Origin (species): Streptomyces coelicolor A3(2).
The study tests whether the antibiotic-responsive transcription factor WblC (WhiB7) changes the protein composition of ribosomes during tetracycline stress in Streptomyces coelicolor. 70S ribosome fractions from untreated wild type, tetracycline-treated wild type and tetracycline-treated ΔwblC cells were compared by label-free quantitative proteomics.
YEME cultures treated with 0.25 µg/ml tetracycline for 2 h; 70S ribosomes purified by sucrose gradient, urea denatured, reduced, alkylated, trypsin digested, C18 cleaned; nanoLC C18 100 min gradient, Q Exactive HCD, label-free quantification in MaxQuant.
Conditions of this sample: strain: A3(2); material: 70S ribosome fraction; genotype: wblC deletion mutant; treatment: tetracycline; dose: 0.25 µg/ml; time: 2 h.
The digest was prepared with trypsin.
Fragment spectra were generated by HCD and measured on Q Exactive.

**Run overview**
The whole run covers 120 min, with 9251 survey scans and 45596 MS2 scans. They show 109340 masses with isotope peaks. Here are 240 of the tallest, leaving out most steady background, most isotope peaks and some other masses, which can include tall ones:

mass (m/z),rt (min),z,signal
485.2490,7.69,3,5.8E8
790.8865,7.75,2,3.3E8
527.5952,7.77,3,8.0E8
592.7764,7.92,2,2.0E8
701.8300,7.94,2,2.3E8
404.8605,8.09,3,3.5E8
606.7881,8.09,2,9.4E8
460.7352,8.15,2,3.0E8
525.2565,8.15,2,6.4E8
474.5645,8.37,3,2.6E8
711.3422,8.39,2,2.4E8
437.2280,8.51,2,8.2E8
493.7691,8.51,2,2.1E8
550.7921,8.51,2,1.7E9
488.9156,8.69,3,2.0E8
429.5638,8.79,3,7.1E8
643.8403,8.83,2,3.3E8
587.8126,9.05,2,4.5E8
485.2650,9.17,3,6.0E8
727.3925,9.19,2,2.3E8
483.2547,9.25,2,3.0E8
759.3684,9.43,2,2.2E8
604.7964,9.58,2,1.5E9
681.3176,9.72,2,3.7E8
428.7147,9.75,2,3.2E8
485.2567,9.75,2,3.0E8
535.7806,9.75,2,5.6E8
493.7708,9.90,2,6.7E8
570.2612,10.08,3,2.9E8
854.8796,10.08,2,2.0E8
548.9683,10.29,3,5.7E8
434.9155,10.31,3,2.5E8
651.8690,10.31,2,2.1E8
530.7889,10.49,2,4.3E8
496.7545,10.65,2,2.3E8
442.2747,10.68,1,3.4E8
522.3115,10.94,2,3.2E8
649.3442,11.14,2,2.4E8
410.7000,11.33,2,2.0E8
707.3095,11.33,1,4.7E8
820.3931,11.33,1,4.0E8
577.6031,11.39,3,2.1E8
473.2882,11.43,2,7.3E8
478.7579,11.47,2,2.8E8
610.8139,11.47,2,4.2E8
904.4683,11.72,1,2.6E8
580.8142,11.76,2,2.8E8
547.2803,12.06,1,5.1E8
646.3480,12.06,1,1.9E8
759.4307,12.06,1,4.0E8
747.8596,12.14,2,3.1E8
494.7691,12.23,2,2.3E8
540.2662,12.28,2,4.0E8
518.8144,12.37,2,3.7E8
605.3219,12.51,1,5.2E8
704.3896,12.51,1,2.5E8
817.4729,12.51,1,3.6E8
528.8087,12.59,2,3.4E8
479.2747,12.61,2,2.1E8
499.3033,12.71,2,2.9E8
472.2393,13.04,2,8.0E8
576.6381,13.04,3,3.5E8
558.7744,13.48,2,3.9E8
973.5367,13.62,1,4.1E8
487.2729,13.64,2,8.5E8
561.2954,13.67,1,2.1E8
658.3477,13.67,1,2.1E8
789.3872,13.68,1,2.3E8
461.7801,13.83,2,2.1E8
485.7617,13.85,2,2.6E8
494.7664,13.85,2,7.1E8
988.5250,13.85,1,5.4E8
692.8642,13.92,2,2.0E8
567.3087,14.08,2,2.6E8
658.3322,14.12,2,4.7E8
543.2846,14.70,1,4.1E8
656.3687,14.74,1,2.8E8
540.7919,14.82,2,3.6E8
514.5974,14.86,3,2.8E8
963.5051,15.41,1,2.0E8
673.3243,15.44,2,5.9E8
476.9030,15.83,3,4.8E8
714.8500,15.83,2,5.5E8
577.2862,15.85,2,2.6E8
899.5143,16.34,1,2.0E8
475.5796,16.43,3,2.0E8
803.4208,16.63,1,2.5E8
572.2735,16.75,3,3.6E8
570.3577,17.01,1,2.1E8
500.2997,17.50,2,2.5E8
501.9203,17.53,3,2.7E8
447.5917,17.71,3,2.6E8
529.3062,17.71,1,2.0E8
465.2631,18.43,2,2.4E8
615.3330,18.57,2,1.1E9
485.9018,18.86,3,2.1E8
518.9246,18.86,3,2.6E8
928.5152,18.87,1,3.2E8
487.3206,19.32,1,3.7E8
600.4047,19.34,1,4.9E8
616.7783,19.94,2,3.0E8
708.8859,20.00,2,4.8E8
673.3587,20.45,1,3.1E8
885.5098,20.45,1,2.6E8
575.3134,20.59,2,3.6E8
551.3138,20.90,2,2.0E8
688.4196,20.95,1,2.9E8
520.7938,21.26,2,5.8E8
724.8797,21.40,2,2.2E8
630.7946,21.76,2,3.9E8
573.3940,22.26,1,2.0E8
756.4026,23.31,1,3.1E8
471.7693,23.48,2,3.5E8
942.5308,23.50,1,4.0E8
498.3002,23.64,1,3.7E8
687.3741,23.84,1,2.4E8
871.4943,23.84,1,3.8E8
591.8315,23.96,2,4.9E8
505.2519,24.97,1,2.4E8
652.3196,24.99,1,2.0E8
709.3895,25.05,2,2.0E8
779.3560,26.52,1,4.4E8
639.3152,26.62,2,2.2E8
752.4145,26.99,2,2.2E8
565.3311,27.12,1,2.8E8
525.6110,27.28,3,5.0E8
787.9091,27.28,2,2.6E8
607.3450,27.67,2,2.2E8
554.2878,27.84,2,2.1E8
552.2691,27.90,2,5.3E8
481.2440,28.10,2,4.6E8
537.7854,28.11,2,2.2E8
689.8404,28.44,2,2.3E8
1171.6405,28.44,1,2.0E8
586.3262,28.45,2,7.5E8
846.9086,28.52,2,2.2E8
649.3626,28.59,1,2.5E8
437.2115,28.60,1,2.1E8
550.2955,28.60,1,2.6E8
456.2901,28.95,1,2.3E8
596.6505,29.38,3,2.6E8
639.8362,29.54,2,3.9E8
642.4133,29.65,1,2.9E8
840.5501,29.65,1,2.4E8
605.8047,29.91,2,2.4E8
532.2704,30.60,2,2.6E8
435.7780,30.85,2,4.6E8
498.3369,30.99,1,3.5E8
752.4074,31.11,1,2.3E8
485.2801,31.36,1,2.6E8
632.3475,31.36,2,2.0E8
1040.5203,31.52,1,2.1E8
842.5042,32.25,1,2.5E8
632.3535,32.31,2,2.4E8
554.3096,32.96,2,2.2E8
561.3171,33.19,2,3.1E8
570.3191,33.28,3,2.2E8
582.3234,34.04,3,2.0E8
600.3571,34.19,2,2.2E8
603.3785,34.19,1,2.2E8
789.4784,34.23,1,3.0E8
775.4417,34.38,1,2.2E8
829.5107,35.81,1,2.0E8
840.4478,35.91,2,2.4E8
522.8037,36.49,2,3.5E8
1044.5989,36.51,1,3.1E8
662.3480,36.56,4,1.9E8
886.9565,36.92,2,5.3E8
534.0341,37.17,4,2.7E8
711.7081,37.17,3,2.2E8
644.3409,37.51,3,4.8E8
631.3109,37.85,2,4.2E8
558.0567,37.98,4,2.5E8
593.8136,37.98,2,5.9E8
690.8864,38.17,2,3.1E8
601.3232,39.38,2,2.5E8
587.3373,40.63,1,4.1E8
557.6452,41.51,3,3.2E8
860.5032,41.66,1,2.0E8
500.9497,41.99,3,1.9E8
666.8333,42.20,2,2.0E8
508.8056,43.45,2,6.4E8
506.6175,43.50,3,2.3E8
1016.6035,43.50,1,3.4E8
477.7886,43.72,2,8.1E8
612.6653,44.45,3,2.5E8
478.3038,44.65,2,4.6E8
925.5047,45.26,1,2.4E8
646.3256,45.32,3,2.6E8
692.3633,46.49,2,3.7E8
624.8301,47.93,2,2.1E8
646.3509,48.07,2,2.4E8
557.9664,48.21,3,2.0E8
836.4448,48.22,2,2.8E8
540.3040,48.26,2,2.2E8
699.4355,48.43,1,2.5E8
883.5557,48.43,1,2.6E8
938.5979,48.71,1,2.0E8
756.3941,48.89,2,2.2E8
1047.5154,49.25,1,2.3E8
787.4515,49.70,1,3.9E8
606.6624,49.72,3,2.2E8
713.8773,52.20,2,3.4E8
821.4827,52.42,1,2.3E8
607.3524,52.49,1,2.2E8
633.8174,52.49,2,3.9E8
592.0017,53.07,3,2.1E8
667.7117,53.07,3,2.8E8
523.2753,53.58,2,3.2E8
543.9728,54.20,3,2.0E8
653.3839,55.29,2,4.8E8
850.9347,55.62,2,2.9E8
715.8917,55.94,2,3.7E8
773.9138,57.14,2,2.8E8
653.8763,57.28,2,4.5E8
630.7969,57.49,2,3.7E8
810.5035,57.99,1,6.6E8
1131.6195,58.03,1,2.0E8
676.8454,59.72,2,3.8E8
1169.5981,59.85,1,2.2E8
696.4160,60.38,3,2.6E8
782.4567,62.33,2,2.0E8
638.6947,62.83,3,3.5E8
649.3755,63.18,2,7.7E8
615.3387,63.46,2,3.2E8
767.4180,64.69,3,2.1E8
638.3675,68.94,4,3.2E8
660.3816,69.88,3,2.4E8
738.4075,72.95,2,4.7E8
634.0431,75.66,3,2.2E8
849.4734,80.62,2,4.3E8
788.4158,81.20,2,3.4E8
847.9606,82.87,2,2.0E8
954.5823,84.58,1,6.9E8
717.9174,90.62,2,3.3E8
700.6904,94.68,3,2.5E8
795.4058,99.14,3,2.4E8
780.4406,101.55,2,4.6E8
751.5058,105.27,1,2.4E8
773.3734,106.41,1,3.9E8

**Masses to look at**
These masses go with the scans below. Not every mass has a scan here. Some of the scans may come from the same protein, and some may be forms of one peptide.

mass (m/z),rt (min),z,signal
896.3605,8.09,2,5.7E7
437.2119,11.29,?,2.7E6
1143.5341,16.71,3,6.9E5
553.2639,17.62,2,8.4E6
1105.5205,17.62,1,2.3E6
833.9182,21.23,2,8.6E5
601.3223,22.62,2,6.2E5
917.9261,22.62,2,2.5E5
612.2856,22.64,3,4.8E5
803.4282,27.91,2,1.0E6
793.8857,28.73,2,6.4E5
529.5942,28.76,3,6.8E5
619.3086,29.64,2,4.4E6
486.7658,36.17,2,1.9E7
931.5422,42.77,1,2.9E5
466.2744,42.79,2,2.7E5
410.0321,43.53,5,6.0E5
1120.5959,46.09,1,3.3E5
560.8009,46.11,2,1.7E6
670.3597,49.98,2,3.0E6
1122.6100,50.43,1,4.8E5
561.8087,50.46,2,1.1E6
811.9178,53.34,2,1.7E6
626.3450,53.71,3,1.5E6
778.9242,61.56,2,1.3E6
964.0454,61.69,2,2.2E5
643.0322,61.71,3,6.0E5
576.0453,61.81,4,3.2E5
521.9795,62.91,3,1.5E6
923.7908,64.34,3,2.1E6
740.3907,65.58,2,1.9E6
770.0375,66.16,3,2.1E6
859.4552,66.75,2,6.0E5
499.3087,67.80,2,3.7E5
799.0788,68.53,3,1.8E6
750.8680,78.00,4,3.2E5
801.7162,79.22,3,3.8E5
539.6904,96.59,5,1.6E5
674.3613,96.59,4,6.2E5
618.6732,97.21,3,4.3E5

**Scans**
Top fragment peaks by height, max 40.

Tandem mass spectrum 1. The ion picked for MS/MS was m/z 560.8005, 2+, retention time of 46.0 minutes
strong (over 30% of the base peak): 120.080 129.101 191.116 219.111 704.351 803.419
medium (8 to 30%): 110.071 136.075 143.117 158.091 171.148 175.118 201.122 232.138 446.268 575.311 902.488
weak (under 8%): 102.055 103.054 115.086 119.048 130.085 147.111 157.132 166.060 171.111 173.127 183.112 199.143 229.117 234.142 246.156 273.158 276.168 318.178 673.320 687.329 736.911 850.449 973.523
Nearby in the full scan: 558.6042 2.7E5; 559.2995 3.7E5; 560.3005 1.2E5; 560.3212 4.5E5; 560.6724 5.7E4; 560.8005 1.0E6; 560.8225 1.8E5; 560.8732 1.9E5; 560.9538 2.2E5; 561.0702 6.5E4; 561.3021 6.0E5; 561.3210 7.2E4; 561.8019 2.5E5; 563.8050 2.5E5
Potential peptides:
* FAVVEESLAR - firm, 99%
From: Helicase protein (SCO2952, Q9L1U3)
Fragment ions: 102.06 = imm(E) | 120.08 = imm(F) | 143.12 = internal AV-CO | 158.09 = y1-NH3 | 171.11 = internal AV | 171.15 = internal VV-CO | 173.13 = internal SL-CO | 175.12 = y1 | 183.11 = internal SL-H2O | 191.12 = a2 | 199.14 = internal VV | 201.12 = internal SL | 219.11 = b2 | 229.12 = internal VE | 246.16 = y2 | 318.18 = b3 | 446.27 = y4 | 575.31 = y5 | 687.33 = y6-NH3 | 704.35 = y6 | 803.42 = y7 | 902.49 = y8 | 973.52 = y9

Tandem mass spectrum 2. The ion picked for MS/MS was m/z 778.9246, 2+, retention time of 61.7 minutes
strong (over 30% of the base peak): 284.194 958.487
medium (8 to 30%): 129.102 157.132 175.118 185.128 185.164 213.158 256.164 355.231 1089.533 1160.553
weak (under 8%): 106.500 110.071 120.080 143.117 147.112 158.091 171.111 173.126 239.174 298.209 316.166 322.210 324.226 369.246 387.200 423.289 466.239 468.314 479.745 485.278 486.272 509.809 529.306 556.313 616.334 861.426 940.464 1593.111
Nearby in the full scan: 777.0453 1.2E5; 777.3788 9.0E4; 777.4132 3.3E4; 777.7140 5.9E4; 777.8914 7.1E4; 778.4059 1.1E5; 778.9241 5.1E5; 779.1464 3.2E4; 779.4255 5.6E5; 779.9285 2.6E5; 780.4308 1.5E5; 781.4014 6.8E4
Potential peptides:
* VLALAMPGSTSPSAVR - firm, 99%
From: Helicase protein (SCO2952, Q9L1U3)
Fragment ions: 143.12 = internal AV-CO | 157.13 = internal LA-CO | 158.09 = y1-NH3 | 171.11 = internal AV | 175.12 = y1 | 185.13 = internal LA | 185.16 = a2 | 213.16 = b2 | 256.16 = internal ALA | 284.19 = b3 | 298.21 = internal LAL | 316.17 = internal LAM | 369.25 = internal LALA | 387.20 = internal ALAM | 468.31 = b5 | 479.75 = y10²⁺ | 529.31 = y5 | 616.33 = y6 | 861.43 = y9 | 940.46 = y10-H2O | 958.49 = y10 | 1089.53 = y11 | 1160.55 = y12

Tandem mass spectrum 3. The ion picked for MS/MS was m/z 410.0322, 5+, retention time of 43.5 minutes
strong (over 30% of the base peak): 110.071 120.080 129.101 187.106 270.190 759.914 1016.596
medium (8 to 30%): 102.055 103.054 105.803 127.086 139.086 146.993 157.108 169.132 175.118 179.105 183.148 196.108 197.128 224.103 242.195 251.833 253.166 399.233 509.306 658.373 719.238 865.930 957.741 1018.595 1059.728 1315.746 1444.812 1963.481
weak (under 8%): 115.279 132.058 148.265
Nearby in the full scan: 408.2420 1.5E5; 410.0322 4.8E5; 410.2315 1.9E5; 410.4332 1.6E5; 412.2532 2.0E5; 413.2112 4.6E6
Potential peptides: unidentified

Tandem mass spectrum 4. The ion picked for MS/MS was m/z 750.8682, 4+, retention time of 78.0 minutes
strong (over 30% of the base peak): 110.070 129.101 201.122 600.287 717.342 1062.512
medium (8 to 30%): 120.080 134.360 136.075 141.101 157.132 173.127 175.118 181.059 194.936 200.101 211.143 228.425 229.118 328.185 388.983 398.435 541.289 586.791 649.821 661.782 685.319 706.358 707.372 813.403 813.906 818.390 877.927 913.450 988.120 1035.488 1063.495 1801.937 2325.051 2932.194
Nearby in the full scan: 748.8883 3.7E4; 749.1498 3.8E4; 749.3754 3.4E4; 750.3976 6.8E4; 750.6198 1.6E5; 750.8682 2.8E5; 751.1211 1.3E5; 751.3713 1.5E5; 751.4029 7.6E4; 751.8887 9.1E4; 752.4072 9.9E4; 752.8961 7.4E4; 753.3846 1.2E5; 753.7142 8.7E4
Potential peptides:
* LAQERTEYAHVIVDEAQDLTPMQWR as its M+1 isotope - fair, 75%
* LAQERTEYAHVIVDEAQ(deam)DLTPMQWR - speculative, 15%
The 1 Da shift has two readings: isotope or deamidation.
From: Helicase protein (SCO2952, Q9L1U3)
Fragment ions for the leading candidate: 110.07 = imm(H) | 136.08 = imm(Y) | 157.13 = a2 | 175.12 = y1 | 200.10 = internal AQ | 201.12 = internal DL-CO | 229.12 = internal DL | 328.19 = internal IVD | 600.29 = b10²⁺ | 649.82 = b11²⁺ | 706.36 = b12²⁺ | 717.34 = y5 | 813.40 = b14²⁺ | 813.91 = b14²⁺ isotope | 818.39 = y6 | 877.93 = b15²⁺ | 913.45 = b16²⁺ | 1062.51 = b9

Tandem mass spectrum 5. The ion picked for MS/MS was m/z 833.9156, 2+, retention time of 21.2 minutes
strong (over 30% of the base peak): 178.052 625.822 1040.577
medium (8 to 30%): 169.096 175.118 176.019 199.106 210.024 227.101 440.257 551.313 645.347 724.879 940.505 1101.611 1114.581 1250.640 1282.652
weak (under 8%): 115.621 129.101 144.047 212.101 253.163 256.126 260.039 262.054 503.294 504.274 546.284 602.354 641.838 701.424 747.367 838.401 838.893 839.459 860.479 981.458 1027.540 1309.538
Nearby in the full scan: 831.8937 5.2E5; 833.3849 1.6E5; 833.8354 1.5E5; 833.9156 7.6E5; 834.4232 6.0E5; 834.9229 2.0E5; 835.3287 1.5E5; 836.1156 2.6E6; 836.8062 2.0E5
Potential peptides:
* SAPEPASSTGAATVPAPR - good, 90%
From: Regulatory protein (SCO0608, Q9RJN6)
Fragment ions: 175.12 = y1 | 256.13 = b3 | 440.26 = y4 | 641.84 = y14²⁺ | 839.46 = y9 | 940.51 = y10 | 1027.54 = y11 | 1114.58 = y12 | 1282.65 = y14

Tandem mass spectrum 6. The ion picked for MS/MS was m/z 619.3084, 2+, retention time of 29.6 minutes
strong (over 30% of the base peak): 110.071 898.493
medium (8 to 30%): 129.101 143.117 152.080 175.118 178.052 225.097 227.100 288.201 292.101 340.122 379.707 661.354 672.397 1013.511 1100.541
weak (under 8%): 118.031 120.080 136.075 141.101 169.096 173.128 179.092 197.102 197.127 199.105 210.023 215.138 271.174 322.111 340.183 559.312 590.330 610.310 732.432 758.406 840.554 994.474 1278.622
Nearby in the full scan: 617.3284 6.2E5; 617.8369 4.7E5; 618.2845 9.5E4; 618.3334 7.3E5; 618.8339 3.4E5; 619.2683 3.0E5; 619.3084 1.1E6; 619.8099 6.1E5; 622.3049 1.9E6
Potential peptides:
* HSDPELAAELR - firm, 99%
From: Helicase protein (SCO2952, Q9L1U3)
Fragment ions: 110.07 = imm(H) | 175.12 = y1 | 197.10 = a2 | 199.11 = internal PE-CO | 225.10 = b2 | 227.10 = internal PE | 271.17 = y2-NH3 | 288.20 = y2 | 322.11 = b3-H2O | 340.12 = b3 | 340.18 = internal PEL | 559.31 = y5 | 610.31 = p-H2O²⁺ | 672.40 = y6 | 898.49 = y8 | 1013.51 = y9 | 1100.54 = y10

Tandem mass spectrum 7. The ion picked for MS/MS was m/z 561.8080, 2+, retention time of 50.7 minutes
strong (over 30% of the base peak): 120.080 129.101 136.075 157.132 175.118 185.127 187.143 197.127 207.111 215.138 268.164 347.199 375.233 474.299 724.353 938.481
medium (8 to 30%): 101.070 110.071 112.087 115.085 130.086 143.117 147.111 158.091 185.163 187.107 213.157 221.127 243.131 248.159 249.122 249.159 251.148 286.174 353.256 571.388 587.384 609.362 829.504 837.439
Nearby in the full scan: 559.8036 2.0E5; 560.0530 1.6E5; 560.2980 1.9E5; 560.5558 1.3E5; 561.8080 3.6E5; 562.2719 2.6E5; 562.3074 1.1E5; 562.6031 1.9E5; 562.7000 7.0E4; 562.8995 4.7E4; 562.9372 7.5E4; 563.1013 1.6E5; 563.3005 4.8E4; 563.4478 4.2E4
Potential peptides:
* ALTLYVDTAR - firm, 99%
From: Alanine racemase N-terminal domain-containing protein (SCO3903, Q9X8T9)
Fragment ions: 112.09 = imm(R-NH3) | 136.08 = imm(Y) | 157.13 = a2 | 158.09 = y1-NH3 | 175.12 = y1 | 185.13 = b2 | 187.14 = internal LT-CO | 197.13 = internal LT-H2O | 215.14 = internal LT | 268.16 = b3-H2O | 286.17 = b3 | 347.20 = y3 | 724.35 = y6 | 837.44 = y7 | 938.48 = y8

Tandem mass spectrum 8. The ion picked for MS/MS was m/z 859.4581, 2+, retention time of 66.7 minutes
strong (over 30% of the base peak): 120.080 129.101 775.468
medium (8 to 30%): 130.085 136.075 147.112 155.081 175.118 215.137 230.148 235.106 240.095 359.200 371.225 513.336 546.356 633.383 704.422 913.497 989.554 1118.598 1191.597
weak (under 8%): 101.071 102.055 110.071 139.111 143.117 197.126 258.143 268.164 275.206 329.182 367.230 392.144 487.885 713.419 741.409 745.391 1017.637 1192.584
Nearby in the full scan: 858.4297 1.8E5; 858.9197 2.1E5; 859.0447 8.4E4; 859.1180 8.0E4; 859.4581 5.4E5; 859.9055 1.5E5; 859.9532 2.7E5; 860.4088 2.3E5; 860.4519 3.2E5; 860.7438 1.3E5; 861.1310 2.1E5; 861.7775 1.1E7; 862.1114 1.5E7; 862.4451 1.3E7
Potential peptides:
* GLTGVVYDAEGVVVPSR - tentative, 60%
* another sequence or form - tentative, 40%
From: Uncharacterized protein (SCO7718, Q9AK10), if the peptide is right
Fragment ions: 102.06 = imm(E) | 136.08 = imm(Y) | 143.12 = a2 | 175.12 = y1 | 329.18 = b4 | 359.20 = y3 | 713.42 = y7 | 913.50 = y9 | 1191.60 = y11

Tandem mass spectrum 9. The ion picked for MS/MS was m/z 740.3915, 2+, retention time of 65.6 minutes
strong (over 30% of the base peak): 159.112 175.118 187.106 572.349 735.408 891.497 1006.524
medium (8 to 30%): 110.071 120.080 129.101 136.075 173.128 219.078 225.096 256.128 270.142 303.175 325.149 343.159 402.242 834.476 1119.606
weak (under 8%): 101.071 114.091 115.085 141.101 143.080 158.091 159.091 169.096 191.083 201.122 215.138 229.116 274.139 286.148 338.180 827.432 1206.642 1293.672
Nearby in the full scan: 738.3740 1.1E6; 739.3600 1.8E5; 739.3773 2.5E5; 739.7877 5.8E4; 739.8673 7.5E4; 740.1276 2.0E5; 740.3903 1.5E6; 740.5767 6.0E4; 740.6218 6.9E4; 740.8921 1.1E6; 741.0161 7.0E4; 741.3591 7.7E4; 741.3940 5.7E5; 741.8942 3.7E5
Potential peptides:
* SVSSIDGVYGLVGAR - firm, 99%
From: Alanine racemase N-terminal domain-containing protein (SCO3903, Q9X8T9)
Fragment ions: 136.08 = imm(Y) | 158.09 = y1-NH3 | 159.11 = a2 | 169.10 = b2-H2O | 173.13 = internal SI-CO | 175.12 = y1 | 187.11 = b2 | 201.12 = internal SI | 229.12 = internal ID | 256.13 = b3-H2O | 274.14 = b3 | 286.15 = y3-NH3 | 303.18 = y3 | 343.16 = b4-H2O | 402.24 = y4 | 572.35 = y6 | 735.41 = y7 | 834.48 = y8 | 891.50 = y9 | 1006.52 = y10 | 1119.61 = y11 | 1206.64 = y12 | 1293.67 = y13

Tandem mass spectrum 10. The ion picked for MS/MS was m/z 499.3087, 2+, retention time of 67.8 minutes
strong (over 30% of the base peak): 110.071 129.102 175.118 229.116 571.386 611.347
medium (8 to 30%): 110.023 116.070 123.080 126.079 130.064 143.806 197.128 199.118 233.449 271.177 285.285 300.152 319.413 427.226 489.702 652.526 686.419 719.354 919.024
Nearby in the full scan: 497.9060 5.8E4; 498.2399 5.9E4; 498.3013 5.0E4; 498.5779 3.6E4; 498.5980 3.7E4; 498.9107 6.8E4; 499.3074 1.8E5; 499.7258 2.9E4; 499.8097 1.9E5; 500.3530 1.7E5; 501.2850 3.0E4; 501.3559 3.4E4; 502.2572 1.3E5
Potential peptides: no confident match

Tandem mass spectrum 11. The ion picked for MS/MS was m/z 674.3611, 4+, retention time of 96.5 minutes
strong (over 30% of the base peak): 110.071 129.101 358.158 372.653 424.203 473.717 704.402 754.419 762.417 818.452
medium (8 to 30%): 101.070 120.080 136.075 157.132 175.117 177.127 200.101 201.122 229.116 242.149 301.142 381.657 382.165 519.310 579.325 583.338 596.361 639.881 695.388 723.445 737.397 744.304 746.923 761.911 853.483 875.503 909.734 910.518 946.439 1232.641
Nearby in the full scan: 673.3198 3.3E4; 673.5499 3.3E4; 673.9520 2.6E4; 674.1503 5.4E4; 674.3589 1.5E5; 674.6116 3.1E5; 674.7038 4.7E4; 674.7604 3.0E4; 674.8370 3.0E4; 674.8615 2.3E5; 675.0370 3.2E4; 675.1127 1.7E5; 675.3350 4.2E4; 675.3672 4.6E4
Potential peptides:
* EGHSVHDIALLDELQAIVGTPARPR - firm, 99%
From: Helicase protein (SCO2952, Q9L1U3)
Fragment ions: 101.07 = imm(Q) | 110.07 = imm(H) | 175.12 = y1 | 200.10 = internal QA | 201.12 = internal DI-CO | 229.12 = internal DI | 242.15 = internal LQ | 358.16 = internal LDE | 372.65 = b7-H2O²⁺ | 381.66 = b7²⁺ | 473.72 = b9²⁺ | 519.31 = y10²⁺ | 579.33 = y5-NH3 | 583.34 = y11²⁺ | 596.36 = y5 | 639.88 = y12²⁺ | 695.39 = y13-H2O²⁺ | 704.40 = y13²⁺ | 737.40 = y7-NH3 | 744.30 = b7-H2O | 754.42 = y7 | 761.91 = y14²⁺ | 818.45 = y15²⁺ | 853.48 = y8 | 910.52 = y17²⁺ | 946.44 = b9

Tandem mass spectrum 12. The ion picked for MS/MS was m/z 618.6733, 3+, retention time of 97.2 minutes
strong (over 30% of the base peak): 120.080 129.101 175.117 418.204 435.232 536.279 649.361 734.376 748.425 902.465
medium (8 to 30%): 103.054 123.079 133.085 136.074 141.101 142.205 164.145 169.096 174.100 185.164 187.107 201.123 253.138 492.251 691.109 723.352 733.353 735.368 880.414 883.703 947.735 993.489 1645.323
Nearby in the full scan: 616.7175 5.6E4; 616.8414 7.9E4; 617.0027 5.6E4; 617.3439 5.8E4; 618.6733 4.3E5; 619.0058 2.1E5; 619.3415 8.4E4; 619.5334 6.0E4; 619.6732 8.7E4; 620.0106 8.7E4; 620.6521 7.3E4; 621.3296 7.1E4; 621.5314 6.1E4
Potential peptides:
* IKDFFGGDLLVLTPYR - good, 90%
From: Alanine racemase N-terminal domain-containing protein (SCO3903, Q9X8T9)
Fragment ions: 120.08 = imm(F) | 136.07 = imm(Y) | 175.12 = y1 | 418.20 = y3-NH3 | 435.23 = y3 | 536.28 = y4 | 649.36 = y5 | 748.43 = y6 | 880.41 = b8 | 993.49 = b9

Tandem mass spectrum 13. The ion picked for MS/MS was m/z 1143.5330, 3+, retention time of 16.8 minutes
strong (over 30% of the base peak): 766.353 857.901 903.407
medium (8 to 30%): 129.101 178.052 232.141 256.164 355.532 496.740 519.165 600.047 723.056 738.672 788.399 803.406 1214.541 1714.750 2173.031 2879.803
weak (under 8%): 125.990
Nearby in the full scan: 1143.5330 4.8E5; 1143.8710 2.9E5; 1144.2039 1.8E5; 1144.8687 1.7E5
Potential peptides:
* EQDPLDQLTGLDELM(ox)PQREETQWERAER - tentative, 60%
* another sequence or form - tentative, 40%
From: Helicase protein (SCO2952, Q9L1U3), if the peptide is right
Fragment ions: 857.90 = y13²⁺ | 1714.75 = b15

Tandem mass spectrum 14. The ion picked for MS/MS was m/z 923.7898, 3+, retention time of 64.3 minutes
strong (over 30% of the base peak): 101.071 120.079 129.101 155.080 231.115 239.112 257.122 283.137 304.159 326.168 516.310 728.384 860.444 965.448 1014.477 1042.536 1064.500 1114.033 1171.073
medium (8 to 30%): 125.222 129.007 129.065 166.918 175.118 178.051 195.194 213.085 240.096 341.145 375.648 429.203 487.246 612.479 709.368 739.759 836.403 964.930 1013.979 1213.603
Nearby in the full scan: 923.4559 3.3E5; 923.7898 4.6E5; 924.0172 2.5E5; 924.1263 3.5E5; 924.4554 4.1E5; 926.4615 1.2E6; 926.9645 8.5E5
Potential peptides:
* ATQQLTVVSGERDEPDASGVPDLLRD as its M+1 isotope - tentative, 60%
* another sequence or form - tentative, 40%
From: Helicase protein (SCO2952, Q9L1U3), if the peptide is right
Fragment ions: 101.07 = imm(Q) | 155.08 = b2-H2O | 283.14 = b3-H2O | 326.17 = internal PDL | 429.20 = b4 | 516.31 = y4 | 728.38 = y6 | 1013.98 = y19²⁺ | 1014.48 = y19²⁺ isotope | 1042.54 = y10 | 1114.03 = y21²⁺

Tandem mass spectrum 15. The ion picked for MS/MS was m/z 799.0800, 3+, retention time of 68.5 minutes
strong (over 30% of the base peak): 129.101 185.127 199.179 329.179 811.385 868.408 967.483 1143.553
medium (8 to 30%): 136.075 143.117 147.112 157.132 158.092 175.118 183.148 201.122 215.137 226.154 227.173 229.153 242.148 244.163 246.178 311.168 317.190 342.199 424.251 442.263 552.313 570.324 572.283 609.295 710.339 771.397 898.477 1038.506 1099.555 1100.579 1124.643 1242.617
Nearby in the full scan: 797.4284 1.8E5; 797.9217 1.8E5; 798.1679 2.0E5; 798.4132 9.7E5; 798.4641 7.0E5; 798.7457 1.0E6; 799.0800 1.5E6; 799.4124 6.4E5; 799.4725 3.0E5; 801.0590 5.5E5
Potential peptides:
* LAEEATRLGSDVLAVGTTYEAAR as its M+2 isotope - firm, 99%
From: Alanine racemase N-terminal domain-containing protein (SCO3903, Q9X8T9)
Fragment ions: 136.08 = imm(Y) | 157.13 = a2 | 158.09 = y1-NH3 | 175.12 = y1 | 185.13 = b2 | 317.19 = y3 | 329.18 = internal AVGT | 572.28 = b11²⁺ | 609.30 = y5 | 710.34 = y6 | 771.40 = b7 | 811.39 = y7 | 868.41 = y8 | 967.48 = y9 | 1038.51 = y10 | 1143.55 = b11 | 1242.62 = b12

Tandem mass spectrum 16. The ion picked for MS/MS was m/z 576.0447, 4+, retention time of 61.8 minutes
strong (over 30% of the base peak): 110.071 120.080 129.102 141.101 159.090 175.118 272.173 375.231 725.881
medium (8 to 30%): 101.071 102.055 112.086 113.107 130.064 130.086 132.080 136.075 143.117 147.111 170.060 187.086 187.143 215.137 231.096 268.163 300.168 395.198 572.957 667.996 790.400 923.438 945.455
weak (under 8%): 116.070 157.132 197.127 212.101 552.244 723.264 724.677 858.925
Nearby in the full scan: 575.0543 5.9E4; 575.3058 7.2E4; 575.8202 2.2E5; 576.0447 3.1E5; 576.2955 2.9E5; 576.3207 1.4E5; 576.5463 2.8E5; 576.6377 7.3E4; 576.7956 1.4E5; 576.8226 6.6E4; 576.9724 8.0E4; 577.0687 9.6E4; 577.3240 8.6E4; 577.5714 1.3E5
Potential peptides:
* LWLGDHEATEYRGAVLDVTR - fair, 75%
* another sequence or form - speculative, 25%
From: Alanine racemase N-terminal domain-containing protein (SCO3903, Q9X8T9), if the peptide is right
Fragment ions: 102.06 = imm(E) | 110.07 = imm(H) | 112.09 = imm(R-NH3) | 136.08 = imm(Y) | 159.09 = imm(W) | 175.12 = y1 | 231.10 = internal TE | 272.17 = a2 | 300.17 = b2 | 375.23 = y3 | 572.96 = y15³⁺ | 668.00 = y18³⁺ | 725.88 = y13²⁺ | 790.40 = y14²⁺ | 858.93 = y15²⁺

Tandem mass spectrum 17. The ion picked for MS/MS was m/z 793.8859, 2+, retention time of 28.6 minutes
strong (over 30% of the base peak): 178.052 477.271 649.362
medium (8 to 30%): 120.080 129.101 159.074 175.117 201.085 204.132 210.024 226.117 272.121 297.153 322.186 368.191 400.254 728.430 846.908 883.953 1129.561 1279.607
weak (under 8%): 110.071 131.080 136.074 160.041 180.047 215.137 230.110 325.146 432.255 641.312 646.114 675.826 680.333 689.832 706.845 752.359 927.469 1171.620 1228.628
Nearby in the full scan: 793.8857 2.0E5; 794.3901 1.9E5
Potential peptides:
* SAAEVTTALSEAHSGR - good, 90%
From: Regulatory protein (SCO0608, Q9RJN6)
Fragment ions: 110.07 = imm(H) | 131.08 = a2 | 159.07 = b2 | 175.12 = y1 | 230.11 = b3 | 706.85 = b15²⁺ | 927.47 = y9 | 1129.56 = y11 | 1228.63 = y12

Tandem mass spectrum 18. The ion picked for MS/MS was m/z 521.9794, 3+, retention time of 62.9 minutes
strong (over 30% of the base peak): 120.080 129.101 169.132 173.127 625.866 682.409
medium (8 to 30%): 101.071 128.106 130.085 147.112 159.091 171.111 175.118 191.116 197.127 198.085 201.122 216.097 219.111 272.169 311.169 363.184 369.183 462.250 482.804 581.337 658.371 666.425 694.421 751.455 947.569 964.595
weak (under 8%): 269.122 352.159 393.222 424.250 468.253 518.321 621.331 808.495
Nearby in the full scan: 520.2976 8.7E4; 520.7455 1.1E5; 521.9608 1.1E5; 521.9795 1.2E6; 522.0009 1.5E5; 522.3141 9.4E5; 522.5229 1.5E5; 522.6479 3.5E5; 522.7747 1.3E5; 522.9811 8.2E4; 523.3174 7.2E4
Potential peptides:
* TVLGGTAPVNLLRPR - good, 90%
From: Helicase protein (SCO2952, Q9L1U3)
Fragment ions: 173.13 = a2 | 175.12 = y1 | 198.09 = internal GGT-H2O | 201.12 = b2 | 216.10 = internal GGT | 272.17 = y2 | 311.17 = internal PVN | 424.25 = internal PVNL | 482.80 = y8²⁺ | 518.32 = y9²⁺ | 625.87 = y12²⁺ | 682.41 = y13²⁺ | 751.46 = y6-NH3 | 947.57 = y8-NH3 | 964.60 = y8

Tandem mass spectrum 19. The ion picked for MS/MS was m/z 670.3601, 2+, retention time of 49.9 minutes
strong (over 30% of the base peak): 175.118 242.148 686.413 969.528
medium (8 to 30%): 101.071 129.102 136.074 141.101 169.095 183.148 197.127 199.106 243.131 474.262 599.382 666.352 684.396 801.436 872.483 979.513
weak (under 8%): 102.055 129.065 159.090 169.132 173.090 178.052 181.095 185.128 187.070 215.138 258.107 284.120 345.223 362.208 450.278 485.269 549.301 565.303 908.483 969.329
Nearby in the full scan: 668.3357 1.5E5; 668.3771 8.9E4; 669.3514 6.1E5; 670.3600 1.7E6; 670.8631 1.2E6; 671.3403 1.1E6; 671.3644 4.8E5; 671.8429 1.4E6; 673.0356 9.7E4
Potential peptides:
* GALEPADSPTLLR - firm, 99%
From: Helicase protein (SCO2952, Q9L1U3)
Fragment ions: 101.07 = a2 | 102.06 = imm(E) | 129.07 = b2 | 141.10 = internal PA-CO | 169.10 = internal PA | 175.12 = y1 | 181.10 = internal PT-H2O | 185.13 = internal AL | 187.07 = internal AD | 197.13 = internal TL-H2O | 199.11 = internal PT | 215.14 = internal TL | 242.15 = b3 | 243.13 = internal LE | 284.12 = internal PAD | 485.27 = y9²⁺ | 599.38 = y5 | 686.41 = y6 | 801.44 = y7 | 872.48 = y8 | 969.53 = y9

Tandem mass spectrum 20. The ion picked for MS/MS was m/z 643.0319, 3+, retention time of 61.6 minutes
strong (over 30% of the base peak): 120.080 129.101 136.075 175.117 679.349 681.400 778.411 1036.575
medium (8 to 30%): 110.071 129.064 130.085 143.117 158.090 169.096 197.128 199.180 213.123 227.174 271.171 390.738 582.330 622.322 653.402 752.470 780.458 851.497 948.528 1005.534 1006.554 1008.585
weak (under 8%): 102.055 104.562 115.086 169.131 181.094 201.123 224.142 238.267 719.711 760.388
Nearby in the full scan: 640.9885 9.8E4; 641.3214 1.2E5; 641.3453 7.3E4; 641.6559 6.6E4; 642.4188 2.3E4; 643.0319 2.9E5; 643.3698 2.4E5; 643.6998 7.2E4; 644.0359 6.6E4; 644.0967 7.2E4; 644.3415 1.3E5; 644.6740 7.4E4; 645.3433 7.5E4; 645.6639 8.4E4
Potential peptides:
* ARVPSAVVAAGGLVGGYGVAR - firm, 99%
From: Membrane protein (SCO2887, Q9KZR4)
Fragment ions: 129.06 = internal AG | 136.08 = imm(Y) | 158.09 = y1-NH3 | 169.13 = internal VP-CO | 175.12 = y1 | 197.13 = internal VP | 390.74 = b8²⁺ | 582.33 = b6 | 622.32 = y6 | 653.40 = a7 | 679.35 = y7 | 681.40 = b7 | 752.47 = a8 | 778.41 = y8 | 780.46 = b8 | 851.50 = b9 | 948.53 = y10 | 1005.53 = y11 | 1008.59 = a12 | 1036.58 = b12

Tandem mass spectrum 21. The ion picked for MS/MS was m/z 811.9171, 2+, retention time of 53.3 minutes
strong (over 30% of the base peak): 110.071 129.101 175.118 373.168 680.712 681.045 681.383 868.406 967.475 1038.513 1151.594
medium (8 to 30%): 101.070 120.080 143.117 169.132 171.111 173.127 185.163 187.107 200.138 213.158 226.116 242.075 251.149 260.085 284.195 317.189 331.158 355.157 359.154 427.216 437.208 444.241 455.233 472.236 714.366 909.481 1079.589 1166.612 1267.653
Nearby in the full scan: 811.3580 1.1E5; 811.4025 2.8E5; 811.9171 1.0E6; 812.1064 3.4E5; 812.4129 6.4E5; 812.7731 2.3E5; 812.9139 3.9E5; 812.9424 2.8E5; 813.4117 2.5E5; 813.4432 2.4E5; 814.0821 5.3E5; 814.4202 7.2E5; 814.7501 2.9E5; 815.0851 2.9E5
Potential peptides:
* LGSDVLAVGTTYEAAR - firm, 99%
From: Alanine racemase N-terminal domain-containing protein (SCO3903, Q9X8T9)
Fragment ions: 143.12 = a2 | 171.11 = b2 | 175.12 = y1 | 185.16 = internal VL-CO | 213.16 = internal VL | 242.08 = internal GSD-H2O | 260.09 = internal GSD | 284.20 = internal VLA | 317.19 = y3 | 355.16 = b4-H2O | 359.15 = internal GSDV | 373.17 = b4 | 444.24 = a5 | 472.24 = b5 | 868.41 = y8 | 967.48 = y9 | 1038.51 = y10 | 1151.59 = y11

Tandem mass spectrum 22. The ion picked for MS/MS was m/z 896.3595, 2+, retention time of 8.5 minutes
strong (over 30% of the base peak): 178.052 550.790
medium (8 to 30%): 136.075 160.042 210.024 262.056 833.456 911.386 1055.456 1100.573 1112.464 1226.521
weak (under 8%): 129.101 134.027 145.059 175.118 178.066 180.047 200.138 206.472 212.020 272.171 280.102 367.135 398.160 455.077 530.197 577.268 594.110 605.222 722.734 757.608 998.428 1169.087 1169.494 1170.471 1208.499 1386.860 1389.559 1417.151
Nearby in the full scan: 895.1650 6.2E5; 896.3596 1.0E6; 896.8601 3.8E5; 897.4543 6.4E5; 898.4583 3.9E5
Potential peptides: unassigned
A peptide near this m/z would explain some peaks: GGSGGSYGGGGSGGGYGGGSGSR [z=2] - 175.12 = y1 | 577.27 = y7 | 998.43 = y12 | 1055.46 = y13 | 1112.46 = y14 | 1169.49 = y15 | 1226.52 = y16

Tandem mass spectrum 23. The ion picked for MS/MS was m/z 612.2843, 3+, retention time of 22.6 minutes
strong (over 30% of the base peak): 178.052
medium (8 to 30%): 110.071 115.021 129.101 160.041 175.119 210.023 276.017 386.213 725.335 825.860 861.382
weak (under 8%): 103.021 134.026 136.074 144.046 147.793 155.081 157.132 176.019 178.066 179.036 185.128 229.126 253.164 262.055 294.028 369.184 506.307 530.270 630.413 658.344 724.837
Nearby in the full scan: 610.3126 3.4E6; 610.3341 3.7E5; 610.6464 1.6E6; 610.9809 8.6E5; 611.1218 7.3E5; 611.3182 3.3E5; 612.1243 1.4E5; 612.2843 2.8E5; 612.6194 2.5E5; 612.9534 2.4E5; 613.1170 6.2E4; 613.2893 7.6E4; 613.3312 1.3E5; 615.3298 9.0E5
Potential peptides:
* IASDSNVRDTC(cam)MVPGGR - good, 90%
From: Oxidoreductase (SCO0252, Q9S1N9)
Fragment ions: 157.13 = a2 | 175.12 = y1 | 185.13 = b2 | 386.21 = y4 | 724.84 = y13²⁺ | 825.86 = y15²⁺ | 861.38 = y16²⁺

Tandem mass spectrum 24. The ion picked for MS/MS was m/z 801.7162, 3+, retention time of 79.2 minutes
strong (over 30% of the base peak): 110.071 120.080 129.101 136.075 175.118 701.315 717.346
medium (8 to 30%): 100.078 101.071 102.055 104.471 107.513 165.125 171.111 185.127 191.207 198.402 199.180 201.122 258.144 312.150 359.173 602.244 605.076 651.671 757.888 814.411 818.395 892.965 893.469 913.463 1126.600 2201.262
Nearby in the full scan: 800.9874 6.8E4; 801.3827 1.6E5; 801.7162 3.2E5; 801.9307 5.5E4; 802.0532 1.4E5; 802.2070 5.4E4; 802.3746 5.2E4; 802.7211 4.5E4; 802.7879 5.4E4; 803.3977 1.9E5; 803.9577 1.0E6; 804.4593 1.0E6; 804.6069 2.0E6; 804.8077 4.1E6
Potential peptides:
* TEYAHVIVDEAQDLTPMQWR as its M+1 isotope - good, 90%
From: Helicase protein (SCO2952, Q9L1U3)
Fragment ions: 101.07 = imm(Q) | 102.06 = imm(E) | 110.07 = imm(H) | 136.08 = imm(Y) | 175.12 = y1 | 359.17 = y5²⁺ | 602.24 = b5 | 701.32 = b6 | 717.35 = y5 | 814.41 = b7 | 818.40 = y6 | 913.46 = b8

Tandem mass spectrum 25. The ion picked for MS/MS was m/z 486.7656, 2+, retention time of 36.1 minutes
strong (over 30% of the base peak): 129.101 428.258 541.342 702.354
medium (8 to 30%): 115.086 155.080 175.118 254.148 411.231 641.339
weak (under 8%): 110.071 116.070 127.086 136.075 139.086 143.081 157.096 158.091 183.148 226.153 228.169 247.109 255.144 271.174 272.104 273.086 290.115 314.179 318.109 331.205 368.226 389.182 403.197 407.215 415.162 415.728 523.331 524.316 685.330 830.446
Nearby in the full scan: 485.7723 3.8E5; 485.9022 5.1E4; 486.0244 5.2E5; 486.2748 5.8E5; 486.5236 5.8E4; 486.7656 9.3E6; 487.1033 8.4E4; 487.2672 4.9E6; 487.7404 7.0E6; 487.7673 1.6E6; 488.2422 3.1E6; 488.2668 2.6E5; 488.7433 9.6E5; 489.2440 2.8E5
Potential peptides:
* K(carb)VPMADLR - speculative, 30%
* (carb)-KVPMADLR - speculative, 15%
* another sequence or form - tentative, 55%
Localization is not certain.
From: DUF1697 domain-containing protein (SCO6092, Q9ADH1), if the peptide is right
Fragment ions for the leading candidate: 158.09 = y1-NH3 | 175.12 = y1 | 254.15 = b2-NH3 | 271.17 = b2 | 368.23 = b3 | 685.33 = b6 | 702.35 = y6

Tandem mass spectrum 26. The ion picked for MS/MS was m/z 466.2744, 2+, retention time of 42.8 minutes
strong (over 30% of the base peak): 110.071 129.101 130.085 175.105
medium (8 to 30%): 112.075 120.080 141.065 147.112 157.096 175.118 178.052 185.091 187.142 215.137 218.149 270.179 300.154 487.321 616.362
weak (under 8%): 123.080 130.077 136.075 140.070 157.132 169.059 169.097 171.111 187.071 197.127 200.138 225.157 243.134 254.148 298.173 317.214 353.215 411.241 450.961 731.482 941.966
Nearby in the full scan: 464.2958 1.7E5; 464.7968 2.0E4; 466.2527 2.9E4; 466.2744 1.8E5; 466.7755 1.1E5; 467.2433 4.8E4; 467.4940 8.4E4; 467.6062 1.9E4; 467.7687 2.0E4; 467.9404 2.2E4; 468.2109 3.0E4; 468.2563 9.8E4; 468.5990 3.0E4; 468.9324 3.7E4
Potential peptides:
* TTLEGLVAK - firm, 99%
From: Regulatory protein (SCO0608, Q9RJN6)
Fragment ions: 129.10 = y1-H2O | 130.09 = y1-NH3 | 147.11 = y1 | 175.11 = a2 | 185.09 = b2-H2O | 200.14 = y2-H2O | 218.15 = y2 | 270.18 = internal GLV | 298.17 = b3-H2O | 300.15 = internal LEG | 317.21 = y3 | 487.32 = y5 | 616.36 = y6

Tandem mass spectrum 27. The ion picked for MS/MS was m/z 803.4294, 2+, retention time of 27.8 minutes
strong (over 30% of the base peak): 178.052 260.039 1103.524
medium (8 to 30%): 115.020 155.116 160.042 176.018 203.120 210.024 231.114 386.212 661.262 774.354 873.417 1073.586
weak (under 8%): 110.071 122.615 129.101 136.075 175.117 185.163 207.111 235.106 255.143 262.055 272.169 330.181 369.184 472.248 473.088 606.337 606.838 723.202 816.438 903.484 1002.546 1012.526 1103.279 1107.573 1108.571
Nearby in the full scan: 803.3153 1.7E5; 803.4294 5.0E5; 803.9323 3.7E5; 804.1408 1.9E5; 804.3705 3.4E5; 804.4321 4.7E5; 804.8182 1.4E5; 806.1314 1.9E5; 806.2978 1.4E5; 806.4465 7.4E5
Potential peptides:
* YAAQVAVSTPDSKLR - good, 90%
From: UDP-N-acetylglucosamine--N-acetylmuramyl-(pentapeptide) pyrophosphoryl-undecaprenol N-acetylglucosamine transferase (murG, Q9ZBA5)
Fragment ions: 136.08 = imm(Y) | 175.12 = y1 | 207.11 = a2 | 235.11 = b2 | 903.48 = y8 | 1002.55 = y9 | 1073.59 = y10 | 1103.52 = b11

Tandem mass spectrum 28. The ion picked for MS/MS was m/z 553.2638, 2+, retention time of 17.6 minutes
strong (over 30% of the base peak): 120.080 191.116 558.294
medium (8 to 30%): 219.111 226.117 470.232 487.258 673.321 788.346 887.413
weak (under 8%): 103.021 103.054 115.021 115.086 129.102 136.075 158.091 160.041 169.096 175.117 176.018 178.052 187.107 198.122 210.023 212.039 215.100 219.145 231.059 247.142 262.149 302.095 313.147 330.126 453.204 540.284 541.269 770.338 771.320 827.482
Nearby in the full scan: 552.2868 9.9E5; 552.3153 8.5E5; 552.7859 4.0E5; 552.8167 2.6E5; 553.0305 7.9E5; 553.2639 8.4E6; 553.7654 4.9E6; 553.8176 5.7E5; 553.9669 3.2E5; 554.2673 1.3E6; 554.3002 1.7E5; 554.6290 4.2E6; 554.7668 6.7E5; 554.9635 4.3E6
Potential peptides:
* AFVDDAPQSR - firm, 99%
From: Membrane protein (SCO4033, Q9ADM5)
Fragment ions: 120.08 = imm(F) | 158.09 = y1-NH3 | 169.10 = internal AP | 175.12 = y1 | 187.11 = internal VD-CO | 191.12 = a2 | 198.12 = internal PQ-CO | 215.10 = internal VD | 219.11 = b2 | 226.12 = internal PQ | 231.06 = internal DD | 247.14 = internal FV | 262.15 = y2 | 302.10 = internal DDA | 313.15 = internal PQS | 330.13 = internal VDD | 470.23 = y4-NH3 | 487.26 = y4 | 540.28 = y5-H2O | 541.27 = y5-NH3 | 558.29 = y5 | 673.32 = y6 | 770.34 = y7-H2O | 771.32 = y7-NH3 | 788.35 = y7 | 887.41 = y8

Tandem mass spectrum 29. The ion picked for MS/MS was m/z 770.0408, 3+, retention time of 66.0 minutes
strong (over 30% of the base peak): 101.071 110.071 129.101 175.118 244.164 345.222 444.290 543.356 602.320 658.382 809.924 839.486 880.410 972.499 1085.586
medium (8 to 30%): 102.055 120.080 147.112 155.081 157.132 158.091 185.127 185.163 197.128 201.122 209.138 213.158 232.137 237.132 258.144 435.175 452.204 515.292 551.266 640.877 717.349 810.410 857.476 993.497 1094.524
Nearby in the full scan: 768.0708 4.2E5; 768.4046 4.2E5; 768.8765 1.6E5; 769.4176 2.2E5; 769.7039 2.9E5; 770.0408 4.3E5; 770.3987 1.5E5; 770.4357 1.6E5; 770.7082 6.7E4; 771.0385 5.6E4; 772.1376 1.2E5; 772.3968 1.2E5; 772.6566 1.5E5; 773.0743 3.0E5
Potential peptides:
* AIGSLADDAAGAEATLYDSPATAR as its M+1 isotope - good, 90%
From: Helicase protein (SCO2952, Q9L1U3)
Fragment ions: 102.06 = imm(E) | 157.13 = a2 | 158.09 = y1-NH3 | 175.12 = y1 | 185.13 = b2 | 258.14 = internal IGS | 515.29 = y5 | 602.32 = y6 | 717.35 = y7 | 880.41 = y8 | 993.50 = y9

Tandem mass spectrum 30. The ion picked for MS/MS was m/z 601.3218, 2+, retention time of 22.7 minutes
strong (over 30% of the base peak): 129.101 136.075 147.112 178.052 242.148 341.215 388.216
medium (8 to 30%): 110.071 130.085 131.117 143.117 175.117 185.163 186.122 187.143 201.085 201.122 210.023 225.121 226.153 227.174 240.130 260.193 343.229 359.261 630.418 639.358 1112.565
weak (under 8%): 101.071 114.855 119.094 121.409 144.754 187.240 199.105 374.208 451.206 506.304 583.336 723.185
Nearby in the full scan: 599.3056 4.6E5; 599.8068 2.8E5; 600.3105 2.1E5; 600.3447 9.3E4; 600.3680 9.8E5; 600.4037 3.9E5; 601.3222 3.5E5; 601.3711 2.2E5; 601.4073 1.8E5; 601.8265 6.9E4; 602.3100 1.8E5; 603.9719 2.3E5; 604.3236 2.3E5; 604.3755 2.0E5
Potential peptides: no peptide assigned

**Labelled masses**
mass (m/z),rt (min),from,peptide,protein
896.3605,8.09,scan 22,unknown,-
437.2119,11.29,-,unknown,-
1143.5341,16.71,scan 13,EQDPLDQLTGLDELM(ox)PQREETQWERAER (uncertain),"Helicase protein (Q9L1U3), if the peptide is right"
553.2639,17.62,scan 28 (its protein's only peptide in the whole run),AFVDDAPQSR,Membrane protein (Q9ADM5) (rests on one peptide)
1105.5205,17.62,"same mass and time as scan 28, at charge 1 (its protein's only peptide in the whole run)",AFVDDAPQSR,Membrane protein (Q9ADM5) (rests on one peptide)
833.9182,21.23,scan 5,SAPEPASSTGAATVPAPR,Regulatory protein (Q9RJN6)
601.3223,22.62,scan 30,unknown,-
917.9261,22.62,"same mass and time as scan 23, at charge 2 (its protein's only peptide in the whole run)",IASDSNVRDTC(cam)MVPGGR,Oxidoreductase (Q9S1N9) (rests on one peptide)
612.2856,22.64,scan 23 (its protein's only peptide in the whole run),IASDSNVRDTC(cam)MVPGGR,Oxidoreductase (Q9S1N9) (rests on one peptide)
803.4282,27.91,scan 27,YAAQVAVSTPDSKLR,murG
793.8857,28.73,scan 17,SAAEVTTALSEAHSGR,Regulatory protein (Q9RJN6)
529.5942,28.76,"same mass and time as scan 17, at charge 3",SAAEVTTALSEAHSGR,Regulatory protein (Q9RJN6)
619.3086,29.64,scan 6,HSDPELAAELR,Helicase protein (Q9L1U3)
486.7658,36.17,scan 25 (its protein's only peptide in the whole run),K(carb)VPMADLR (only a guess),"DUF1697 domain-containing protein (Q9ADH1), if the peptide is right (rests on one peptide)"
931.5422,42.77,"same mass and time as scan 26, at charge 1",TTLEGLVAK,Regulatory protein (Q9RJN6)
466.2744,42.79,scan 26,TTLEGLVAK,Regulatory protein (Q9RJN6)
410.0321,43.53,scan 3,unknown,-
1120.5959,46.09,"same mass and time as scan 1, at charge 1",FAVVEESLAR,Helicase protein (Q9L1U3)
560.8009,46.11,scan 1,FAVVEESLAR,Helicase protein (Q9L1U3)
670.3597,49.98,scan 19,GALEPADSPTLLR,Helicase protein (Q9L1U3)
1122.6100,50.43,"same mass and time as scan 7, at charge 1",ALTLYVDTAR,Alanine racemase N-terminal domain-containing protein (Q9X8T9)
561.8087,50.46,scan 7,ALTLYVDTAR,Alanine racemase N-terminal domain-containing protein (Q9X8T9)
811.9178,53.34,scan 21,LGSDVLAVGTTYEAAR,Alanine racemase N-terminal domain-containing protein (Q9X8T9)
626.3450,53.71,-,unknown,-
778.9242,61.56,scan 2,VLALAMPGSTSPSAVR,Helicase protein (Q9L1U3)
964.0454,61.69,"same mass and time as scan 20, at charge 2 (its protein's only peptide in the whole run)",ARVPSAVVAAGGLVGGYGVAR,Membrane protein (Q9KZR4) (rests on one peptide)
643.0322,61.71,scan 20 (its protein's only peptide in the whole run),ARVPSAVVAAGGLVGGYGVAR,Membrane protein (Q9KZR4) (rests on one peptide)
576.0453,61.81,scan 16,LWLGDHEATEYRGAVLDVTR (uncertain),"Alanine racemase N-terminal domain-containing protein (Q9X8T9), if the peptide is right"
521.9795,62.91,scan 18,TVLGGTAPVNLLRPR,Helicase protein (Q9L1U3)
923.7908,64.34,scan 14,ATQQLTVVSGERDEPDASGVPDLLRD as its M+1 isotope (uncertain),"Helicase protein (Q9L1U3), if the peptide is right"
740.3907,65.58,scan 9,SVSSIDGVYGLVGAR,Alanine racemase N-terminal domain-containing protein (Q9X8T9)
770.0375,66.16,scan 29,AIGSLADDAAGAEATLYDSPATAR as its M+1 isotope,Helicase protein (Q9L1U3)
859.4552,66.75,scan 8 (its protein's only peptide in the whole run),GLTGVVYDAEGVVVPSR (uncertain),"Uncharacterized protein (Q9AK10), if the peptide is right (rests on one peptide)"
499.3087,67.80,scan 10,unknown,-
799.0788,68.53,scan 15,LAEEATRLGSDVLAVGTTYEAAR as its M+2 isotope,Alanine racemase N-terminal domain-containing protein (Q9X8T9)
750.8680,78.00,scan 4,LAQERTEYAHVIVDEAQDLTPMQWR as its M+1 isotope (uncertain),Helicase protein (Q9L1U3)
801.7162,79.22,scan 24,TEYAHVIVDEAQDLTPMQWR as its M+1 isotope,Helicase protein (Q9L1U3)
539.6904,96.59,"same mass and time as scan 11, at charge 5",EGHSVHDIALLDELQAIVGTPARPR,Helicase protein (Q9L1U3)
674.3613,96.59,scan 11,EGHSVHDIALLDELQAIVGTPARPR,Helicase protein (Q9L1U3)
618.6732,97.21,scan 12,IKDFFGGDLLVLTPYR,Alanine racemase N-terminal domain-containing protein (Q9X8T9)

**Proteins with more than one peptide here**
- Scans 1, 2, 4, 6, 11, 18, 19, 24 and 29: 9 peptides of Helicase protein (SCO2952, Q9L1U3). These scans cover residues 284-307, 324-336, 357-371, 390-400, 462-486, 518-542, 605-620 and 628-637 of its 744 residues. Scans 13 and 14 may belong here too.
- Scans 5, 17 and 26: 3 peptides of Regulatory protein (SCO0608, Q9RJN6). These scans cover residues 71-88, 221-236 and 245-253 of its 292 residues.
- Scans 7, 9, 12, 15 and 21: 5 peptides of Alanine racemase N-terminal domain-containing protein (SCO3903, Q9X8T9). These scans cover residues 2-11, 42-80 and 95-109 of its 343 residues. Scan 16 may belong here too.